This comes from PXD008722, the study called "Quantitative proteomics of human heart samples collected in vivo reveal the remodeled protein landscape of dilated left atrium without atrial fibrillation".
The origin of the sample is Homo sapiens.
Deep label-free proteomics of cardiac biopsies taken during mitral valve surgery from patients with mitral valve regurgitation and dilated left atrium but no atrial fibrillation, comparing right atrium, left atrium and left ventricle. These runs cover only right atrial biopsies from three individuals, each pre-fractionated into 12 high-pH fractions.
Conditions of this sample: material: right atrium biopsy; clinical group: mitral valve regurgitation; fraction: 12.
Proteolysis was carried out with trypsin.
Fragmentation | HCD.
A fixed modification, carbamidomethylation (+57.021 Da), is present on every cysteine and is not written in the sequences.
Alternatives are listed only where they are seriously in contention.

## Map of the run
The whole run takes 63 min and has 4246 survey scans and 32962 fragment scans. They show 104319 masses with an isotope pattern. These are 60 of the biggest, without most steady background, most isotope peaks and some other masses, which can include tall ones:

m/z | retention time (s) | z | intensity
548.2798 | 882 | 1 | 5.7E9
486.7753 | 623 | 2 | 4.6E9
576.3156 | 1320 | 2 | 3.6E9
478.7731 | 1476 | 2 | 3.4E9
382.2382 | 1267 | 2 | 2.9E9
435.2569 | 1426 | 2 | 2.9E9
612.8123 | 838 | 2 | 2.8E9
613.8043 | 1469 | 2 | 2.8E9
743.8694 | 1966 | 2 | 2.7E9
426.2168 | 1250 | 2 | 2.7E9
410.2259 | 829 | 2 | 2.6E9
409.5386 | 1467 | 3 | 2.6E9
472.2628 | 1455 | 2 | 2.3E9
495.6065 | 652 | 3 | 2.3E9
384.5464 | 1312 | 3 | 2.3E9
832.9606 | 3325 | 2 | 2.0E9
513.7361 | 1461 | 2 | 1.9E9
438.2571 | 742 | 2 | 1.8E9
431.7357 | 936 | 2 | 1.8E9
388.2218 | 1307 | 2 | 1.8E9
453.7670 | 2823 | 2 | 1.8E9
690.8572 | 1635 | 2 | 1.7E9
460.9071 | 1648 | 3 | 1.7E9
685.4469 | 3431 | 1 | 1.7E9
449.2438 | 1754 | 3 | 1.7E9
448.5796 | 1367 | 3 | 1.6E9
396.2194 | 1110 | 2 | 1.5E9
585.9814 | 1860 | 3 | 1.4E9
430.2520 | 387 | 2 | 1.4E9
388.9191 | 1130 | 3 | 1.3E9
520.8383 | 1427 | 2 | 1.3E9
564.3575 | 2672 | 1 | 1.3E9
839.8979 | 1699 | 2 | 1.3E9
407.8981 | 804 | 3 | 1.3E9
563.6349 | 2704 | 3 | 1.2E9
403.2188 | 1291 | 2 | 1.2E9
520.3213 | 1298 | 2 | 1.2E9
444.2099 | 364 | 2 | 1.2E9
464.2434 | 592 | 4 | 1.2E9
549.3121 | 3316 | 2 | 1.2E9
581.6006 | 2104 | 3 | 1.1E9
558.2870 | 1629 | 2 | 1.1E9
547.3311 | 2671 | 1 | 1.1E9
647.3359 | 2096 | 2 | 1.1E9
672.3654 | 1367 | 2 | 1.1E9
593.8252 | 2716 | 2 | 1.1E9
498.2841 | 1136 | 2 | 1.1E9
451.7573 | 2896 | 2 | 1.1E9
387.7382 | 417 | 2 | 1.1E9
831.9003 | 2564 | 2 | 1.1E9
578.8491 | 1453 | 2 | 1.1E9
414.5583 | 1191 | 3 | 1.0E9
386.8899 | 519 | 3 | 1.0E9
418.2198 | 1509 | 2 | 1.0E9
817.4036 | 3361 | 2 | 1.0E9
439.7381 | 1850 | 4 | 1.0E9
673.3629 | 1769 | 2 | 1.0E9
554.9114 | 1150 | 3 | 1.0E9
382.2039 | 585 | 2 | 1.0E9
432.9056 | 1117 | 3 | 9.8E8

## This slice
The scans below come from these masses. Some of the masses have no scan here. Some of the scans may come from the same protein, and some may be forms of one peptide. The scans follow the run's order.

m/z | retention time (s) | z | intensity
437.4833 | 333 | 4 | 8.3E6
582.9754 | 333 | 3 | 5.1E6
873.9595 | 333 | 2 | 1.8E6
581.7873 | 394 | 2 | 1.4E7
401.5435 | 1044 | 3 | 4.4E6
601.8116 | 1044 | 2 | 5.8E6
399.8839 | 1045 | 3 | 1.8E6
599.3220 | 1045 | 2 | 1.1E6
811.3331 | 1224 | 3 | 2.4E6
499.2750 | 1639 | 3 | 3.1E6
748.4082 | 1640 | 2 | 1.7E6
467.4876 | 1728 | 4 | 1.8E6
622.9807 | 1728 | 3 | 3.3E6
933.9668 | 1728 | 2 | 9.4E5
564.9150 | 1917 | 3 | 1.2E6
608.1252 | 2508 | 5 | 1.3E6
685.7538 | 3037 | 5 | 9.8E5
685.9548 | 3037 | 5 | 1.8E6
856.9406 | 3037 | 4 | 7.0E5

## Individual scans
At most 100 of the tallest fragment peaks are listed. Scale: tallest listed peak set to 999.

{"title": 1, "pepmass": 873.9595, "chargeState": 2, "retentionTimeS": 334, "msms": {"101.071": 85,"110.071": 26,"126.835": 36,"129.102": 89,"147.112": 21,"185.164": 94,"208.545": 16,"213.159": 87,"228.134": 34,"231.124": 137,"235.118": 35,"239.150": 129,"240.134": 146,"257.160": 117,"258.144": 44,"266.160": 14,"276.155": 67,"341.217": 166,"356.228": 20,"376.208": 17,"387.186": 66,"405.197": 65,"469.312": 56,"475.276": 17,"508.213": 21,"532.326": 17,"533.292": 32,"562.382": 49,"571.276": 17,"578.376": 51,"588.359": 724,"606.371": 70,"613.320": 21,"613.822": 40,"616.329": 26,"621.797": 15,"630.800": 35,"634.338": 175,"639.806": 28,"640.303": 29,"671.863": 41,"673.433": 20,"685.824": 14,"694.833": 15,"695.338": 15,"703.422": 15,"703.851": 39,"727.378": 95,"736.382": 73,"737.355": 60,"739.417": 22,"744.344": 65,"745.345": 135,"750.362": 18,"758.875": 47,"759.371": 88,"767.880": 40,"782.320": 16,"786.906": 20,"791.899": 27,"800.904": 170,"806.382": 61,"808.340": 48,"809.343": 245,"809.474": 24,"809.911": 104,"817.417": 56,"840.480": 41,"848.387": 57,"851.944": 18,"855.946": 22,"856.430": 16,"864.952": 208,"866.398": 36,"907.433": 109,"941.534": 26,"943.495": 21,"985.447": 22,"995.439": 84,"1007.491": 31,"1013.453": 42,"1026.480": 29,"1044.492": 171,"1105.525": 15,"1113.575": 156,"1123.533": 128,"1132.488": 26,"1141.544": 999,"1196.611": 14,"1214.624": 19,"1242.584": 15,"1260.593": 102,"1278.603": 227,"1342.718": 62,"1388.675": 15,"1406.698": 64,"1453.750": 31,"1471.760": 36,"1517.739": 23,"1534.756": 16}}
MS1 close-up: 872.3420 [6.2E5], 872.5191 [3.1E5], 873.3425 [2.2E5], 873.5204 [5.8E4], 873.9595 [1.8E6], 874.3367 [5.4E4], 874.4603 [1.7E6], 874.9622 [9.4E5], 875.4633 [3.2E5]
Best candidate: IVQKHPHTGDTKEEK, probability 0.99
From: Death-associated protein 1 (DAP, P51397)
What each peak is: 1141.544 y10; 588.359 b5-H2O; 1278.603 y11; 864.952 parent-H2O^2; 634.338 y5; 1044.492 y9; 800.904 b14^2; 341.217 b3; 1113.575 b10; 1123.533 y10-H2O; 257.160 internal-QK; 907.433 y8; 1260.593 y11-H2O; 727.378 b13-H2O^2; 185.164 a2; 129.102 y1-H2O; 759.371 y13-NH3^2; 213.159 b2; 101.071 imm Q; 736.382 b13^2; 606.371 b5; 276.155 y2; 387.186 y3-H2O; 405.197 y3; 1406.698 y12; 1342.718 b12; 806.382 y7; 469.312 b4; 817.417 y14^2; 578.376 a5; 758.875 y13-H2O^2; 258.144 y2-H2O; 840.480 b7; 671.863 b12^2; 767.880 y13^2; 703.851 y12^2; 1471.760 b13; 630.800 y11-H2O^2; 235.118 internal-HP; 228.134 internal-VQ; 533.292 y4; 1453.750 b13-H2O; 640.303 y11^2 iso1; 1026.480 y9-H2O; 639.806 y11^2; 791.899 b14-H2O^2; 941.534 b8; 110.071 imm H; 616.329 y5-H2O; 1517.739 y13-NH3; 147.112 y1; 508.213 internal-PHTGD; 356.228 internal-VQK; 1214.624 b11; 571.276 y10^2; 1534.756 y13; 703.422 b6; 1388.675 y12-H2O; 695.338 y12-NH3^2; 266.160 internal-KH; 1196.611 b11-H2O

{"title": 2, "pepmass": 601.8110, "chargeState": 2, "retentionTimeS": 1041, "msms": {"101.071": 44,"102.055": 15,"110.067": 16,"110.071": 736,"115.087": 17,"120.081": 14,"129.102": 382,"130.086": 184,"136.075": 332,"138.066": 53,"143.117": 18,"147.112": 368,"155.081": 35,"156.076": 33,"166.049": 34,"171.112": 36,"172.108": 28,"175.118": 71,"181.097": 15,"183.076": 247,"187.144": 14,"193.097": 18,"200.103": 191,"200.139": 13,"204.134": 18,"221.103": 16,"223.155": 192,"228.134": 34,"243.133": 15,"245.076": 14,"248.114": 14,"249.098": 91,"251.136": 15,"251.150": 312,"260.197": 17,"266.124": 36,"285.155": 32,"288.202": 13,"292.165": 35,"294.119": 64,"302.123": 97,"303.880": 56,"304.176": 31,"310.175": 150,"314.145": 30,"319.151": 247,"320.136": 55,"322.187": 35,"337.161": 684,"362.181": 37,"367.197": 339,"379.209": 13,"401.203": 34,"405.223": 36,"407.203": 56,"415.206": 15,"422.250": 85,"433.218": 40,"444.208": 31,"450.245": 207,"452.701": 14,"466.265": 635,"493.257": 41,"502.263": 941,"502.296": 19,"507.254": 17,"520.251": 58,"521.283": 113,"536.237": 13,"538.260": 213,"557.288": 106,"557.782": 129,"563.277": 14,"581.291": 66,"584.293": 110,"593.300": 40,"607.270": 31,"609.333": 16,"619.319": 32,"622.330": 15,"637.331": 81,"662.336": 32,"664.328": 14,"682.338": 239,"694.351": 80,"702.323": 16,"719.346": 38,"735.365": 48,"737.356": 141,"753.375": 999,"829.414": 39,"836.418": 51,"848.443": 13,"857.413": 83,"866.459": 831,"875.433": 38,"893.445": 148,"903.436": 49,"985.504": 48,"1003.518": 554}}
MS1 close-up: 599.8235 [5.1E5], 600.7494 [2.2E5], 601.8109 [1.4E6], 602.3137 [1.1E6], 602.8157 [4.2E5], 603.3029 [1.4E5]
Best candidate: AQHLATDVGYK, probability 0.99
From: Nebulin-related-anchoring protein (NRAP, Q86VF7)
What each peak is: 753.375 y7; 502.263 y9^2; 866.459 y8; 110.071 imm H; 337.161 b3; 466.265 y4; 1003.518 y9; 129.102 y1-H2O; 147.112 y1; 367.197 y3; 136.075 imm Y; 251.150 internal-HL; 183.076 b2-NH3; 319.151 b3-H2O; 682.338 y6; 450.245 b4; 223.155 internal-HL-CO; 200.103 b2; 130.086 y1-NH3; 310.175 y2; 893.445 b9; 737.356 b7; 557.782 y10-NH3^2; 521.283 b5; 557.288 y10-H2O^2; 422.250 a4; 581.291 y5; 320.136 b3-NH3; 836.418 b8; 985.504 y9-H2O; 735.365 y7-H2O; 101.071 imm Q; 493.257 y9-H2O^2; 433.218 b4-NH3; 593.300 parent-NH3^2; 875.433 b9-H2O; 719.346 b7-H2O; 266.124 internal-QH; 292.165 y2-H2O; 322.187 internal-HLA; 401.203 internal-LATD; 172.108 a2; 622.330 b6; 664.328 y6-H2O; 563.277 y5-H2O; 848.443 y8-H2O; 379.209 internal-QHL

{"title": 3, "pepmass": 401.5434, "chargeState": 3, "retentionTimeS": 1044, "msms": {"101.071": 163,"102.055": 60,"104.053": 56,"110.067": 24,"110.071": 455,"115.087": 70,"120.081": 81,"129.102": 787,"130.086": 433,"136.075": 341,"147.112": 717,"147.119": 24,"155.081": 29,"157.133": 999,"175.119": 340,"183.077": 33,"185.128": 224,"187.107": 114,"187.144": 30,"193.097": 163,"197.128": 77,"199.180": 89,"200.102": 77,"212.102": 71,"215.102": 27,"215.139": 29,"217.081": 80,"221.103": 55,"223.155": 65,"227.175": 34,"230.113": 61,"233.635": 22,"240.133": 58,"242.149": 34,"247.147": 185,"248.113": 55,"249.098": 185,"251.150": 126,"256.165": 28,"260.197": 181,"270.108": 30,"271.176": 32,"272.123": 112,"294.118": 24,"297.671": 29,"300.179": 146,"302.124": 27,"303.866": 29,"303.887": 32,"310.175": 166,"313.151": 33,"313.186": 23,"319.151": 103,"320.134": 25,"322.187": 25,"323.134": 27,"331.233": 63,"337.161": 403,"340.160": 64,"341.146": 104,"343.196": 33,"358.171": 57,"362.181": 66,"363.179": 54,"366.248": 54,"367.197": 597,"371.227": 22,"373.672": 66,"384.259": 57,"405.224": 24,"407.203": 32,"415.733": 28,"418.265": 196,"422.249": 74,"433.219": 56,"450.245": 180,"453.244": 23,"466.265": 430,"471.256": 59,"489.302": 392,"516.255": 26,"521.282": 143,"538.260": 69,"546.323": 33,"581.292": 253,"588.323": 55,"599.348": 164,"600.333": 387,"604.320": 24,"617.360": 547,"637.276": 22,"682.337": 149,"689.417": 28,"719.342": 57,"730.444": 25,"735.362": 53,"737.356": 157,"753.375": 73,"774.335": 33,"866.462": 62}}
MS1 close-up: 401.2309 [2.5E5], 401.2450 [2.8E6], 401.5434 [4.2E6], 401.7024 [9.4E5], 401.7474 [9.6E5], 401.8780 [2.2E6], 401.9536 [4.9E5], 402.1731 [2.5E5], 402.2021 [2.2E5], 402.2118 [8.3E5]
The same neutral mass as scan 2, in a different charge state and at about the same time. The peaks in common include that scan's y1, y2, y3, y4, y5, y6, y7 and y8.
Best candidate: AQHLATDVGYK, probability 0.99
From: Nebulin-related-anchoring protein (NRAP, Q86VF7)
What each peak is: 129.102 y1-H2O; 147.112 y1; 367.197 y3; 110.071 imm H; 130.086 y1-NH3; 466.265 y4; 337.161 b3; 136.075 imm Y; 581.292 y5; 450.245 b4; 310.175 y2; 101.071 imm Q; 737.356 b7; 682.337 y6; 521.282 b5; 272.123 internal-DVG; 319.151 b3-H2O; 200.102 b2; 422.249 a4; 753.375 y7; 866.462 y8; 719.342 b7-H2O; 433.219 b4-NH3; 735.362 y7-H2O; 183.077 b2-NH3; 320.134 b3-NH3; 322.187 internal-HLA; 604.320 b6-H2O; 233.635 y4^2

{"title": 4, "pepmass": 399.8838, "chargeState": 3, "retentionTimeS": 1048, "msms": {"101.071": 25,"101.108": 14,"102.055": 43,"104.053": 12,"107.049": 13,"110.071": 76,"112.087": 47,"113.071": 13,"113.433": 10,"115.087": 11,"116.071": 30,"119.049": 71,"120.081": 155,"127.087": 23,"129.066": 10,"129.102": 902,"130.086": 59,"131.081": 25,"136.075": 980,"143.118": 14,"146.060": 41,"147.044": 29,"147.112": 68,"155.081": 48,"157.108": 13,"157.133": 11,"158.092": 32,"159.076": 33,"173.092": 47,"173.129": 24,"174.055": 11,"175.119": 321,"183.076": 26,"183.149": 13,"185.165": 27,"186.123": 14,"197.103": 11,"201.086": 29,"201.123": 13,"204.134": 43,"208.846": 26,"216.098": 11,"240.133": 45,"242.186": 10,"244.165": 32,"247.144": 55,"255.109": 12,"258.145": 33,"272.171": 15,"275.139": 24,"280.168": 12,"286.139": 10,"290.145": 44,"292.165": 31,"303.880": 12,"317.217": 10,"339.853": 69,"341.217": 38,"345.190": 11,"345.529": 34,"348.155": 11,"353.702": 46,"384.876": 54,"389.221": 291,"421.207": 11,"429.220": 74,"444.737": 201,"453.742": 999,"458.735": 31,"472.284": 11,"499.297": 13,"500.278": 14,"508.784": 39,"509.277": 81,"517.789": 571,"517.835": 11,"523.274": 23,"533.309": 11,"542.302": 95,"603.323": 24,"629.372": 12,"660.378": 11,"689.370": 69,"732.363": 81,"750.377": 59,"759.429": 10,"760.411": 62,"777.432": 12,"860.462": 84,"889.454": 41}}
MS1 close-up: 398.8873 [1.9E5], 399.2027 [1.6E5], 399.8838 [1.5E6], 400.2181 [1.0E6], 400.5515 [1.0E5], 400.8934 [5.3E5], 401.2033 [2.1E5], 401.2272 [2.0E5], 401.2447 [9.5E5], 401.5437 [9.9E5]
Best candidate: YKEAFLRDR, probability 0.99
From: Nebulin-related-anchoring protein (NRAP, Q86VF7)
What each peak is: 453.742 y7^2; 136.075 imm Y; 517.789 y8^2; 175.119 y1; 389.221 y6^2; 444.737 y7-H2O^2; 120.081 imm F; 542.302 y4-NH3; 509.277 y8-NH3^2; 429.220 y3-NH3; 689.370 y5-NH3; 760.411 y6-NH3; 173.092 internal-EA-CO; 112.087 imm R-NH3; 353.702 y5^2; 240.133 internal-KE-H2O; 290.145 y2; 102.055 imm E; 889.454 y7-NH3; 508.784 y8-H2O^2; 345.529 y8^3; 258.145 internal-KE; 158.092 y1-NH3; 292.165 b2; 201.086 internal-EA; 183.076 internal-EA-H2O; 275.139 b2-NH3; 101.108 imm K; 157.108 y1-H2O; 777.432 y6; 280.168 y4^2; 345.190 y5-NH3^2; 348.155 internal-EAF; 421.207 b3; 759.429 y6-H2O

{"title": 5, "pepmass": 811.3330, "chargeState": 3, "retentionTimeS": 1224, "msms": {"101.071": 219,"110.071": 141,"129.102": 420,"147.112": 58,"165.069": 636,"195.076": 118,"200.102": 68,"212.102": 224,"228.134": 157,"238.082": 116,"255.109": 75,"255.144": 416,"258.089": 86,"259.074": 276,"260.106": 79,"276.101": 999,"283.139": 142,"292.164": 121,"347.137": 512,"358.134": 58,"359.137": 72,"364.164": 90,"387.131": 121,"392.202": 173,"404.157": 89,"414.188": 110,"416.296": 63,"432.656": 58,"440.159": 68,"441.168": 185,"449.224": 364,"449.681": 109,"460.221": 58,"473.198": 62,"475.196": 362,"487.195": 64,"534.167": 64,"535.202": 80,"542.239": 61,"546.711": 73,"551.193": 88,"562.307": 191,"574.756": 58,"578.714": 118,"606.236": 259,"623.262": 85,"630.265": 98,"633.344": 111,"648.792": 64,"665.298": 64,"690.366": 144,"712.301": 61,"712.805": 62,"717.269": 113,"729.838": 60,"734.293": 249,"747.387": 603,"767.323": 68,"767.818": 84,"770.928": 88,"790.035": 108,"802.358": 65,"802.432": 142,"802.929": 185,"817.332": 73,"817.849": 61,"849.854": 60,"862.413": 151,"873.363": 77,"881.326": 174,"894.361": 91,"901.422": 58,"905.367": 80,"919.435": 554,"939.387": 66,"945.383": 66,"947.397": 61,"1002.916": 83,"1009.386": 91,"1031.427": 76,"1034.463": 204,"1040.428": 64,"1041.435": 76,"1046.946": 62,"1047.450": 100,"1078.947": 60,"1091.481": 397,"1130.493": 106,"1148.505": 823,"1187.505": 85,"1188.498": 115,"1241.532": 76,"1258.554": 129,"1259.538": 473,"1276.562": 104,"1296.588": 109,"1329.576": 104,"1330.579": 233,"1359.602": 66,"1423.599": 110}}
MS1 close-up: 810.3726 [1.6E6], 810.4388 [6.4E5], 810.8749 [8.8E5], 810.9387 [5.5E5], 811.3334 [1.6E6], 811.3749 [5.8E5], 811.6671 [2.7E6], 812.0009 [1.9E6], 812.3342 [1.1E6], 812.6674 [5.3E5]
Best candidate: M[Oxidation]QAQMQM[Dioxidation]QMQGGDGDGGALGHHV, probability 0.45; or M[Oxidation]QAQMQMQM[Dioxidation]QGGDGDGGALGHHV, probability 0.40
Too few site-determining ions to place the modification firmly.
From: Septin-2 (SEPTIN2, Q15019)
What each peak is (best match): 276.101 b2; 1148.505 y13; 747.387 y8; 919.435 y10; 347.137 b3; 1259.538 y14-NH3; 255.144 y2; 1091.481 y12; 449.224 y4; 475.196 b4; 259.074 b2-NH3; 606.236 b5; 734.293 b6; 212.102 b2-CH4SO; 101.071 imm Q; 1034.463 y11; 562.307 y5; 392.202 y3; 862.413 y9; 690.366 y7; 283.139 b3-CH4SO; 110.071 imm H; 1258.554 y14-H2O; 717.269 b6-NH3; 633.344 y6; 1130.493 y13-H2O; 1276.562 y14; 630.265 y14-NH3^2; 551.193 internal-QMQM[Dioxidation]; 258.089 b2-H2O; 905.367 y18-NH3^2; 260.106 internal-QM; 200.102 internal-QA; 542.239 b5-CH4SO; 849.854 y17^2; 1078.947 y21^2; 901.422 y10-H2O; 460.221 y10^2; 574.756 y13^2; 358.134 internal-QGGD

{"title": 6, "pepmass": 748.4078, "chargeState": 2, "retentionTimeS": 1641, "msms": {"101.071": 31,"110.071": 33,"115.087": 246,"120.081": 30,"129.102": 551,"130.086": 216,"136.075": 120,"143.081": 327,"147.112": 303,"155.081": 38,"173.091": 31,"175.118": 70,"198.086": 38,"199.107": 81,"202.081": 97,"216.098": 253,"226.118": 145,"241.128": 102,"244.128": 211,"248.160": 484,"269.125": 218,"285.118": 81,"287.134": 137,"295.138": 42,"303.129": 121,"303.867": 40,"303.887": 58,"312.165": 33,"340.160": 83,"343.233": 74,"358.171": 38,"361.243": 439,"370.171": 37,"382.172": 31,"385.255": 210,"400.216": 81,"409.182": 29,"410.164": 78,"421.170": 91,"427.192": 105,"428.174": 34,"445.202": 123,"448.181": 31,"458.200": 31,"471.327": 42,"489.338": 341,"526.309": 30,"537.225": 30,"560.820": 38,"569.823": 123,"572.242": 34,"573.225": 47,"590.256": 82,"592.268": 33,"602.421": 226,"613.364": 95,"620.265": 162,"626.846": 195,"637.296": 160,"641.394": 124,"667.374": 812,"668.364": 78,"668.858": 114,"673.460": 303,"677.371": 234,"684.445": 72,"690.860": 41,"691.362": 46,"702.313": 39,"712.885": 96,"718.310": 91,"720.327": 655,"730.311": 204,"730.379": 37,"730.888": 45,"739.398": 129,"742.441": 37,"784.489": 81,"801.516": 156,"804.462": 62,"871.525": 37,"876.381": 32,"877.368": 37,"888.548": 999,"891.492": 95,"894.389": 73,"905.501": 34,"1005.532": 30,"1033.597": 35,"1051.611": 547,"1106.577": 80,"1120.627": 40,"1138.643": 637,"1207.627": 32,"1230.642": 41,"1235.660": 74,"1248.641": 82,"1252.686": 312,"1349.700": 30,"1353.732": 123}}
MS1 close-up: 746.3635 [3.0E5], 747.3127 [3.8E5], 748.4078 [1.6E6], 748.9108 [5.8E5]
Best candidate: AATNSYSQALKLTK, probability 0.99
From: Protein unc-45 homolog B (UNC45B, Q8IWX7)
What each peak is: 888.548 y8; 1138.643 y10; 129.102 y1-H2O; 1051.611 y9; 248.160 y2; 361.243 y3; 489.338 y4; 143.081 b2; 1252.686 y11; 673.460 y6; 147.112 y1; 216.098 internal-TN; 115.087 a2; 677.371 y12^2; 602.421 y5; 269.125 internal-ATN-H2O; 130.086 y1-NH3; 244.128 b3; 626.846 y11^2; 801.516 y7; 226.118 b3-H2O; 287.134 internal-ATN; 739.398 parent-H2O^2; 445.202 b5; 1353.732 y12; 569.823 y10^2; 303.129 internal-TNS; 136.075 imm Y; 668.858 y12-NH3^2; 427.192 b5-H2O; 202.081 internal-NS; 712.885 y13^2; 340.160 b4-H2O; 590.256 b6-H2O; 784.489 y7-NH3; 285.118 internal-TNS-H2O; 400.216 internal-SQAL; 668.364 y12-H2O^2; 343.233 y3-H2O; 1235.660 y11-NH3; 894.389 b9; 471.327 y4-H2O; 1230.642 b12-H2O; 1120.627 y10-H2O; 155.081 internal-AT-H2O; 198.086 internal-TN-H2O; 358.171 b4; 560.820 y10-H2O^2; 877.368 b9-NH3; 871.525 y8-NH3; 1033.597 y9-H2O; 428.174 b5-NH3; 876.381 b9-H2O; 173.091 internal-AT; 101.071 imm Q; 526.309 y9^2; 1349.700 b13

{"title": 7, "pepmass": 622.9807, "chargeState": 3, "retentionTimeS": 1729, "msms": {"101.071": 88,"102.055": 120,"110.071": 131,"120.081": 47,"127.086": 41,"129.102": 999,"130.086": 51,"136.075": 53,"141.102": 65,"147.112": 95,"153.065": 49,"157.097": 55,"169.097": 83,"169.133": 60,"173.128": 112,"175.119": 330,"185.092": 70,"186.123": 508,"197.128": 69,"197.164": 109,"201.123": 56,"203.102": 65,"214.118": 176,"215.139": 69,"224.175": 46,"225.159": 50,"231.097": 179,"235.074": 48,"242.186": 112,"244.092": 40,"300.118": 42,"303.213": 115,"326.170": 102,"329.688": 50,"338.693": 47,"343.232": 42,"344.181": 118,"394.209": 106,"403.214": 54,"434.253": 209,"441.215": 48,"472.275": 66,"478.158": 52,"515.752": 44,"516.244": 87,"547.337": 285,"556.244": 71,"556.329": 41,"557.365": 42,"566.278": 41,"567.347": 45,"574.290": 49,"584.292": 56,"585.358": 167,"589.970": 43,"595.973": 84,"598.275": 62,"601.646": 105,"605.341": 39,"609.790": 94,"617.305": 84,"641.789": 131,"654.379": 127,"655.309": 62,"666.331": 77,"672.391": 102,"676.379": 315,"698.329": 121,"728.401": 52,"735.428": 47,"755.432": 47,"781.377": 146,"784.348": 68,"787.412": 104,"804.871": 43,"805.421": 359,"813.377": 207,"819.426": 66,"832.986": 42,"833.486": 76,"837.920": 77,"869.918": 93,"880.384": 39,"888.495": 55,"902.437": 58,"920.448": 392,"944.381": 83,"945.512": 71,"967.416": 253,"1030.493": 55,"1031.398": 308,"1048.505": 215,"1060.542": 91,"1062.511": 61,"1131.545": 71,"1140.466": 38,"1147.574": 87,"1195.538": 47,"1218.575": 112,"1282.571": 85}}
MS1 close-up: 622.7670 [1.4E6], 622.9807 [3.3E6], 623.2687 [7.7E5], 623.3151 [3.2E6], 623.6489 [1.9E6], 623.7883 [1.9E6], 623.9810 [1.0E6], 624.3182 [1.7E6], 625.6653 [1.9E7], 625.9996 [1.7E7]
Best candidate: KLTELSM[Oxidation]QDEELMKR, probability 0.99
From: Mitochondrial import inner membrane translocase subunit Tim10 (TIMM10, P62072)
What each peak is: 920.448 y7; 805.421 y6; 175.119 y1; 676.379 y5; 547.337 y4; 1048.505 y8; 434.253 y3; 813.377 y13^2; 231.097 internal-TE; 585.358 b5; 781.377 y13-CH4SO^2; 641.789 y10^2; 654.379 b6-H2O; 698.329 y11^2; 102.055 imm E; 344.181 internal-LTE; 303.213 y2; 1218.575 y10-CH4SO; 173.128 internal-LS-CO; 242.186 b2; 394.209 y6-H2O^2; 601.646 parent-CH4SO^3; 787.412 y6-H2O; 326.170 internal-LTE-H2O; 672.391 b6; 609.790 y10-CH4SO^2; 869.918 y14^2; 101.071 imm Q; 516.244 y8-NH3^2; 1282.571 y10; 617.305 parent-NH3^3; 837.920 y14-CH4SO^2; 666.331 y11-CH4SO^2; 1131.545 y9-CH4SO; 215.139 internal-LT; 197.128 internal-LT-H2O; 472.275 b4; 819.426 b7; 203.102 internal-TE-CO; 598.275 y9^2; 1062.511 b9; 902.437 y7-H2O; 201.123 internal-LS; 1030.493 y8-H2O; 403.214 y6^2; 478.158 internal-SM[Oxidation]QD; 329.688 y5-H2O^2; 225.159 b2-NH3; 235.074 internal-SM[Oxidation]; 755.432 b7-CH4SO; 338.693 y5^2; 1195.538 y9; 224.175 b2-H2O; 567.347 b5-H2O; 515.752 y8-H2O^2; 804.871 y13-NH3^2; 343.232 b3; 557.365 a5; 566.278 y9-CH4SO^2; 244.092 internal-QD
Further peaks fit a co-eluting peptide: NVSCEVDM[Oxidation]FK [z=2] - 147.112 y1; 214.118 b2; 441.215 y3; 556.244 y4; 655.309 y5; 784.348 y6; 944.381 y7

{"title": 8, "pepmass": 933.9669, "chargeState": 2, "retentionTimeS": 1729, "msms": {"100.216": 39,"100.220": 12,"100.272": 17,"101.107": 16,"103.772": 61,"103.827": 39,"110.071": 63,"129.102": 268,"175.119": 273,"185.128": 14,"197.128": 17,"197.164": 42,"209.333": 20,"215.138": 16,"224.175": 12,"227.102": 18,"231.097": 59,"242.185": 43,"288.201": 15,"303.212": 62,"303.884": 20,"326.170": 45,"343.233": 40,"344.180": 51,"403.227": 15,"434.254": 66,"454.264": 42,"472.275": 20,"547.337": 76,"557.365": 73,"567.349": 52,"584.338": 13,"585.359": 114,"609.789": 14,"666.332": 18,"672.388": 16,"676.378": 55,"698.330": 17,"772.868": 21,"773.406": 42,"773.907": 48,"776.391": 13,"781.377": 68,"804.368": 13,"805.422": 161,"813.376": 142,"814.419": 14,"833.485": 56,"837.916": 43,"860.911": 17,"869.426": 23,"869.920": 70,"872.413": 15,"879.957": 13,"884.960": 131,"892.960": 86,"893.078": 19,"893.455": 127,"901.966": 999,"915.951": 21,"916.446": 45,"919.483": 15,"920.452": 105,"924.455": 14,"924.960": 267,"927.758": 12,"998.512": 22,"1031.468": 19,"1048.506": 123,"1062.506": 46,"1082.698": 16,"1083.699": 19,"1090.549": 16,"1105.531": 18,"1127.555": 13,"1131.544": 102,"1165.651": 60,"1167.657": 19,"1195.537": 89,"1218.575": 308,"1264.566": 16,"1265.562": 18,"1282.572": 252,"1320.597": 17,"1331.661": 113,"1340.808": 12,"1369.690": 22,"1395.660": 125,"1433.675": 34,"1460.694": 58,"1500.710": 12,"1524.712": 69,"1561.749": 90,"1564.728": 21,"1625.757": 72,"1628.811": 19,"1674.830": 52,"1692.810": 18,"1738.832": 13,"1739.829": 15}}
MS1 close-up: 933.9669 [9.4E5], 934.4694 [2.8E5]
Same neutral mass as scan 7, in a different charge state and at about the same time. The peaks in common include scan 7's y6, y7, y8, y9, y10, y11^2, y13^2 and y14^2.
Best candidate: KLTELSM[Oxidation]QDEELMKR, probability 0.99
From: Mitochondrial import inner membrane translocase subunit Tim10 (TIMM10, P62072)
What each peak is: 901.966 parent-CH4SO^2; 1218.575 y10-CH4SO; 175.119 y1; 924.960 parent-H2O^2; 1282.572 y10; 805.422 y6; 813.376 y13^2; 1395.660 y11; 1048.506 y8; 585.359 b5; 1331.661 y11-CH4SO; 920.452 y7; 1131.544 y9-CH4SO; 1561.749 y13-CH4SO; 1195.537 y9; 547.337 y4; 557.365 a5; 1625.757 y13; 869.920 y14^2; 1524.712 y12; 781.377 y13-CH4SO^2; 434.254 y3; 303.212 y2; 231.097 internal-TE; 1460.694 y12-CH4SO; 676.378 y5; 567.349 b5-H2O; 1674.830 y14-CH4SO; 344.180 internal-LTE; 1062.506 b9; 326.170 internal-LTE-H2O; 837.916 y14-CH4SO^2; 242.185 b2; 454.264 b4-H2O; 343.233 b3; 1433.675 b12; 998.512 b9-CH4SO; 1564.728 b13; 472.275 b4; 1628.811 b14-CH4SO; 1692.810 b14; 666.332 y11-CH4SO^2; 1265.562 y10-H2O iso1; 860.911 y14-H2O^2; 1320.597 b11; 698.330 y11^2; 197.128 internal-LT-H2O; 1264.566 y10-H2O; 215.138 internal-LT; 672.388 b6; 101.107 a1; 1739.829 y14 iso1; 804.368 y13-H2O^2; 1127.555 b10-CH4SO; 1738.832 y14; 224.175 b2-H2O

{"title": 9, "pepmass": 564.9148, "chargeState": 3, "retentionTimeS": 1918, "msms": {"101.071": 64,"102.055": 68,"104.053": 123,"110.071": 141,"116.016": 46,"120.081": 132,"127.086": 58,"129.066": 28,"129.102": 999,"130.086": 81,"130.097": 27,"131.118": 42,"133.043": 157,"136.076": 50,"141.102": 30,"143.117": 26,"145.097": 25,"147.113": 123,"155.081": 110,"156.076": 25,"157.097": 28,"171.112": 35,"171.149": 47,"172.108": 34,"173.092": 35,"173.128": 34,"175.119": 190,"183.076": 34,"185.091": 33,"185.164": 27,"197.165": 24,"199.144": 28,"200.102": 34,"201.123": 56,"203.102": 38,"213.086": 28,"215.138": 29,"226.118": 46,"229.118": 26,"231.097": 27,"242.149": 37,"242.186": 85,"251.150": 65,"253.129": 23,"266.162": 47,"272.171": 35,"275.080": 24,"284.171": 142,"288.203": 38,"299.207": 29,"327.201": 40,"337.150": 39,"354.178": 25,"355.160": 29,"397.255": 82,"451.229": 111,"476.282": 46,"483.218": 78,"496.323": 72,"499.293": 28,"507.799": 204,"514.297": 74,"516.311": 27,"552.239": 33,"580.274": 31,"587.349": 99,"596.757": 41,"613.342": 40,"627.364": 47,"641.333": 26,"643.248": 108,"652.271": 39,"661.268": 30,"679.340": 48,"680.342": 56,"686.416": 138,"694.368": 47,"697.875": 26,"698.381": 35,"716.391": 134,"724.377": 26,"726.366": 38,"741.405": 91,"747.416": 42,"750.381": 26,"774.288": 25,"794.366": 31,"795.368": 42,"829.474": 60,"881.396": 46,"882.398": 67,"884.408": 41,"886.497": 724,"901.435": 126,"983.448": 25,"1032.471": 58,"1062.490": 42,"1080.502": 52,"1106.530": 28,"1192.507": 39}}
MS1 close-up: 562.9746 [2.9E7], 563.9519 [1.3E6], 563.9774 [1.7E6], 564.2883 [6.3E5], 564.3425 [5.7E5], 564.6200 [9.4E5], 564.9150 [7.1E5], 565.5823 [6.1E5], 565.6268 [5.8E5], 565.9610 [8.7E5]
Best candidate: QAATECMCNMVLHK, probability 0.99
From: Protein unc-45 homolog B (UNC45B, Q8IWX7)
What each peak is: 129.102 y1-H2O; 133.043 imm C(cam); 284.171 y2; 110.071 imm H; 901.435 y7; 104.053 imm M; 147.113 y1; 643.248 b6-H2O; 741.405 y6; 397.255 y3; 130.086 y1-NH3; 483.218 b5-H2O; 496.323 y4; 102.055 imm E; 101.071 a1; 1032.471 y8; 266.162 y2-H2O; 627.364 y5; 596.757 y9^2; 884.408 y7-NH3; 652.271 y10-H2O^2; 1192.507 y9; 183.076 b2-NH3; 200.102 b2; 172.108 a2; 355.160 b4-NH3; 724.377 y6-NH3; 774.288 b7-H2O; 354.178 b4-H2O; 253.129 b3-H2O
Further peaks fit a co-eluting peptide: LKGLEAEVLR [z=2] - 175.119 y1; 242.186 b2; 288.203 y2; 299.207 b3; 516.311 y4; 587.349 y5; 716.391 y6; 829.474 y7; 886.497 y8

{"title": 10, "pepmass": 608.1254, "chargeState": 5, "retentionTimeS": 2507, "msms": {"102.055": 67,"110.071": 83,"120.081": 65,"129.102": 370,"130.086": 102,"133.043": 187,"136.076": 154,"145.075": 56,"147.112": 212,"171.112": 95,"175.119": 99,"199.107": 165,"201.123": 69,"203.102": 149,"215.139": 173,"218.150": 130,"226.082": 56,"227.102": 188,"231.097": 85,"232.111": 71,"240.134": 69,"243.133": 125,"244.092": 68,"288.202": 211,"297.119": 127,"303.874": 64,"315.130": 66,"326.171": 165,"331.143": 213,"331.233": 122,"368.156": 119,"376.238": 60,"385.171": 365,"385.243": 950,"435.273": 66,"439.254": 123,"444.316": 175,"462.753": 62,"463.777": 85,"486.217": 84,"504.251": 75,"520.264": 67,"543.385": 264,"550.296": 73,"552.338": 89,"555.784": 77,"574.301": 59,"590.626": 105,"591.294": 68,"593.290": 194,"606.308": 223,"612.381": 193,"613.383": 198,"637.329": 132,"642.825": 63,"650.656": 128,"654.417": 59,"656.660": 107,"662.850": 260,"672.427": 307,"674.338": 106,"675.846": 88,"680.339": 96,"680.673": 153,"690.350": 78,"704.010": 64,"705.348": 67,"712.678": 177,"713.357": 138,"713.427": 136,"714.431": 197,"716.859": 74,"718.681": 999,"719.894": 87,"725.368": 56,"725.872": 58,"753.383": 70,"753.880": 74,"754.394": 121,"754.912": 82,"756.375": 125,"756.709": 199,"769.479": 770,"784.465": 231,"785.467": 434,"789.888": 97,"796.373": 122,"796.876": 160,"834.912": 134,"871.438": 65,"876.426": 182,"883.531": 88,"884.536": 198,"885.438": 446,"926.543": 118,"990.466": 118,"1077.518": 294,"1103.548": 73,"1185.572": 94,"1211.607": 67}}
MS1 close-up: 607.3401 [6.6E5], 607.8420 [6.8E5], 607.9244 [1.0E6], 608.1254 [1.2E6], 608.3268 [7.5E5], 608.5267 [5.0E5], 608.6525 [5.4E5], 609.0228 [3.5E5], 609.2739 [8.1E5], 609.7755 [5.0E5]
Best candidate: LYREQGENIKHHYTPTADLPEVLLAK via the M+1 peak, probability 0.99
From: Nebulin-related-anchoring protein (NRAP, Q86VF7)
What each peak is: 718.681 b18^3; 385.243 y7^2; 769.479 y7; 885.438 b14^2; 129.102 y1-H2O; 385.171 internal-PTAD; 672.427 y6; 1077.518 b18^2; 543.385 y5; 147.112 y1; 756.709 b19^3 iso1; 227.102 internal-PE; 876.426 b7; 444.316 y4; 199.107 internal-TP; 326.171 internal-DLP; 136.076 imm Y; 680.673 b17^3 iso1; 834.912 b13^2; 218.150 y2; 297.119 internal-EQG-H2O; 756.375 b19^3; 439.254 internal-LPEV; 331.233 y3; 990.466 b8; 656.660 b16^3; 590.626 b14^3; 130.086 y1-NH3; 680.339 b17^3; 171.112 internal-TP-CO; 552.338 internal-PEVLL; 675.846 b11-H2O^2; 110.071 imm H; 690.350 b5; 753.880 b12^2 iso1; 1103.548 b9; 753.383 b12^2; 201.123 y2-NH3; 244.092 internal-EN; 102.055 imm E; 315.130 internal-EQG; 376.238 y7-H2O^2; 654.417 y6-H2O; 226.082 internal-EN-H2O

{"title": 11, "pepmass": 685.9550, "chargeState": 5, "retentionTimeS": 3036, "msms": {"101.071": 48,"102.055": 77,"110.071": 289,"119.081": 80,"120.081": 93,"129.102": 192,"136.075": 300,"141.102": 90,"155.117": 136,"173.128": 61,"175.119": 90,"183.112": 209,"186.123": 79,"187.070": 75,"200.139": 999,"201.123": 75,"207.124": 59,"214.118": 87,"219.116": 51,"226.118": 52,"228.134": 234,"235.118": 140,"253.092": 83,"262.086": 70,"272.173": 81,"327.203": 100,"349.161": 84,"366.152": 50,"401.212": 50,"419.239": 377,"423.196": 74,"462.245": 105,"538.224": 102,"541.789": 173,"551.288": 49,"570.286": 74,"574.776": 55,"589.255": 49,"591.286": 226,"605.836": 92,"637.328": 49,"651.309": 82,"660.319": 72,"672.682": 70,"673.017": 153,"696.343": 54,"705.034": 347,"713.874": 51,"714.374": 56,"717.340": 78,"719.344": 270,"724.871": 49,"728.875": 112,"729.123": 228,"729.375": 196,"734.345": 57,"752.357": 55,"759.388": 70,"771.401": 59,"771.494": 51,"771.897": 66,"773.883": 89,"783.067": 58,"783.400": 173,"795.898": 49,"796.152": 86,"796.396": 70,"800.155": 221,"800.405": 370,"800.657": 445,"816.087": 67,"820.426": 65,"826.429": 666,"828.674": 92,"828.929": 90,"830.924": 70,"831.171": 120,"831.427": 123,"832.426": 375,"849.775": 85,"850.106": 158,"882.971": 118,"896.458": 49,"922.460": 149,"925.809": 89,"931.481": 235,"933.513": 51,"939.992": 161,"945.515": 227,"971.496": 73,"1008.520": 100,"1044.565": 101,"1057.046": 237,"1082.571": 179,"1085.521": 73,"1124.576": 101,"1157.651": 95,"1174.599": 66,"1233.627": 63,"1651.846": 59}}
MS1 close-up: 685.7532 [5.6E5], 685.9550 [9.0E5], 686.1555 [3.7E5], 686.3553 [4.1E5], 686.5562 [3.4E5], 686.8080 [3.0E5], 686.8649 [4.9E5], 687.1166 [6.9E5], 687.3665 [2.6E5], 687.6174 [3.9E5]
Best candidate: NLDAVHDITVAYPHNIPQSEKHLLQGDFPR via the M+1 peak, probability 0.99
From: Lysocardiolipin acyltransferase 1 (LCLAT1, Q6UWP7)
What each peak is: 200.139 a2; 826.429 y14^2; 419.239 y3; 832.426 y7; 705.034 y18^3; 136.075 imm Y; 110.071 imm H; 719.344 y6; 1057.046 y18^2; 931.481 y16-NH3^2; 228.134 b2; 945.515 y8; 591.286 y5; 183.112 internal-TV-H2O; 1082.571 y9; 541.789 y9^2; 783.400 y20^3 iso1; 939.992 y16^2; 850.106 y22^3 iso1; 673.017 y17^3 iso1; 235.118 internal-PH; 882.971 y15^2; 462.245 internal-PHNI; 1008.520 y17^2; 120.081 imm F; 605.836 y10^2; 175.119 y1; 773.883 b14^2; 925.809 y24^3; 849.775 y22^3; 349.161 internal-PHN; 253.092 internal-HD; 272.173 y2; 102.055 imm E; 187.070 internal-DA; 201.123 internal-TV; 570.286 internal-PQSEK; 423.196 internal-DAVH; 971.496 y25^3; 759.388 y19^3; 672.682 y17^3; 816.087 y21^3; 173.128 internal-TV-CO; 1651.846 y14; 207.124 internal-PH-CO; 783.067 y20^3; 714.374 y12^2 iso1; 696.343 b13-H2O^2; 226.118 internal-PQ; 713.874 y12^2; 551.288 y14^3; 101.071 imm Q

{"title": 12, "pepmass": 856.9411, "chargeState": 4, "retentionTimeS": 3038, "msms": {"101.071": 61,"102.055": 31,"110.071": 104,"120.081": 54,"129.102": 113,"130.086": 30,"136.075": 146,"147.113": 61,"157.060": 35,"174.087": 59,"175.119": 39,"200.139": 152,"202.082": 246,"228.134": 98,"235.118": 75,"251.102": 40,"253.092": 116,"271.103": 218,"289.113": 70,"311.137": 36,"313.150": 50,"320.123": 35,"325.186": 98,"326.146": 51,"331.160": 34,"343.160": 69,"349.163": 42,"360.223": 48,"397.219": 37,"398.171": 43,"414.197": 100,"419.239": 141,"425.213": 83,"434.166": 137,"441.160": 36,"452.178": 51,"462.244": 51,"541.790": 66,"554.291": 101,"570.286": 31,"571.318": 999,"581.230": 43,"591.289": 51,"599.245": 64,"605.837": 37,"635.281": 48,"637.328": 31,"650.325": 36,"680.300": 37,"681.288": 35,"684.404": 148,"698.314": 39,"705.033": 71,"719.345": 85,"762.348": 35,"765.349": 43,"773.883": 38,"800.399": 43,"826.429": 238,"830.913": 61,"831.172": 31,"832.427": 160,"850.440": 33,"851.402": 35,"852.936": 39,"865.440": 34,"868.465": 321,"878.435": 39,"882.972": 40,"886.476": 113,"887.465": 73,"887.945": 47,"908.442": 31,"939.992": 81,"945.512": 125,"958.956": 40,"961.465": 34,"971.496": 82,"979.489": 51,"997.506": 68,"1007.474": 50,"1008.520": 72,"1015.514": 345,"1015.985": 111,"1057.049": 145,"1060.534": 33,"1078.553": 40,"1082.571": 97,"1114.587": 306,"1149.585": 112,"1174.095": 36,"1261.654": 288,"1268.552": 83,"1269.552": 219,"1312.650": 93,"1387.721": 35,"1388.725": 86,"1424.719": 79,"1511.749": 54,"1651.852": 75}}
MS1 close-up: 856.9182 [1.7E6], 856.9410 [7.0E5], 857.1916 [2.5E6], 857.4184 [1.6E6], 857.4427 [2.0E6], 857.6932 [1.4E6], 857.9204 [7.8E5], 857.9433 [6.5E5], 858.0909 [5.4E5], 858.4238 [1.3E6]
Best candidate: NLDAVHDITVAYPHNIPQSEKHLLQGDFPR, probability 0.99
From: Lysocardiolipin acyltransferase 1 (LCLAT1, Q6UWP7)
What each peak is: 826.429 y14^2; 832.427 y7; 200.139 a2; 136.075 imm Y; 1057.049 y18^2; 419.239 y3; 945.512 y8; 1149.585 b11; 110.071 imm H; 414.197 b4; 325.186 internal-NIP; 228.134 b2; 1082.571 y9; 1312.650 b12; 719.345 y6; 971.496 y25^3; 939.992 y16^2; 1651.852 y14; 1008.520 y17^2; 705.033 y18^3; 343.160 b3; 541.790 y9^2; 830.913 b15^2; 101.071 imm Q; 120.081 imm F; 462.244 internal-PHNI; 591.289 y5; 979.489 b9; 313.150 internal-PQS; 765.349 b7; 349.163 internal-PHN; 882.972 y15^2; 1078.553 b10; 175.119 y1; 878.435 b8; 773.883 b14^2; 605.837 y10^2; 1174.095 y20^2; 650.325 b6; 320.123 internal-GDF; 961.465 b9-H2O; 850.440 a8; 1060.534 b10-H2O; 570.286 internal-PQSEK; 102.055 imm E

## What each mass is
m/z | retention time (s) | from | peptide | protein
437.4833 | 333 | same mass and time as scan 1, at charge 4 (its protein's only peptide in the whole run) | IVQKHPHTGDTKEEK | DAP (rests on one peptide)
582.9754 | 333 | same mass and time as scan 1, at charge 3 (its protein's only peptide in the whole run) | IVQKHPHTGDTKEEK | DAP (rests on one peptide)
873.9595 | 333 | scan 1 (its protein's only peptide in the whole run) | IVQKHPHTGDTKEEK | DAP (rests on one peptide)
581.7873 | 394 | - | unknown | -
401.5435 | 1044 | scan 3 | AQHLATDVGYK | NRAP
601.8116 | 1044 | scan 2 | AQHLATDVGYK | NRAP
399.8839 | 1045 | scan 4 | YKEAFLRDR | NRAP
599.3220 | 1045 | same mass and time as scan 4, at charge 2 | YKEAFLRDR | NRAP
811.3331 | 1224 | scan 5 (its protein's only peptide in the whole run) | M[Oxidation]QAQMQM[Dioxidation]QMQGGDGDGGALGHHV (site uncertain) | SEPTIN2 (rests on one peptide)
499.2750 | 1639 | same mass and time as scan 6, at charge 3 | AATNSYSQALKLTK | UNC45B
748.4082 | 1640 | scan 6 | AATNSYSQALKLTK | UNC45B
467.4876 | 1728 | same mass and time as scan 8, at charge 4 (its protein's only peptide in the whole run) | KLTELSM[Oxidation]QDEELMKR | TIMM10 (rests on one peptide)
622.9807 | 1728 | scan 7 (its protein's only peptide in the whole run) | KLTELSM[Oxidation]QDEELMKR | TIMM10 (rests on one peptide)
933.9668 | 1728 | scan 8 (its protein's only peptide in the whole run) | KLTELSM[Oxidation]QDEELMKR | TIMM10 (rests on one peptide)
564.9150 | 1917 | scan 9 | QAATECMCNMVLHK | UNC45B
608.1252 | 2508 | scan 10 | LYREQGENIKHHYTPTADLPEVLLAK via the M+1 peak | NRAP
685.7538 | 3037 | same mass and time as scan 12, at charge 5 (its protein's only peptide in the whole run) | NLDAVHDITVAYPHNIPQSEKHLLQGDFPR | LCLAT1 (rests on one peptide)
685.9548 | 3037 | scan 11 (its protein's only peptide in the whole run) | NLDAVHDITVAYPHNIPQSEKHLLQGDFPR via the M+1 peak | LCLAT1 (rests on one peptide)
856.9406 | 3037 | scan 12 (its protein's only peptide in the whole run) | NLDAVHDITVAYPHNIPQSEKHLLQGDFPR | LCLAT1 (rests on one peptide)

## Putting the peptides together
- Scans 2, 3, 4 and 10: 3 peptides of Nebulin-related-anchoring protein (NRAP, Q86VF7). These scans cover residues 886-896, 993-1018 and 1551-1559 of its 1730 residues.
- Scans 6 and 9: 2 peptides of Protein unc-45 homolog B (UNC45B, Q8IWX7). These scans cover residues 24-37 and 779-792 of its 931 residues.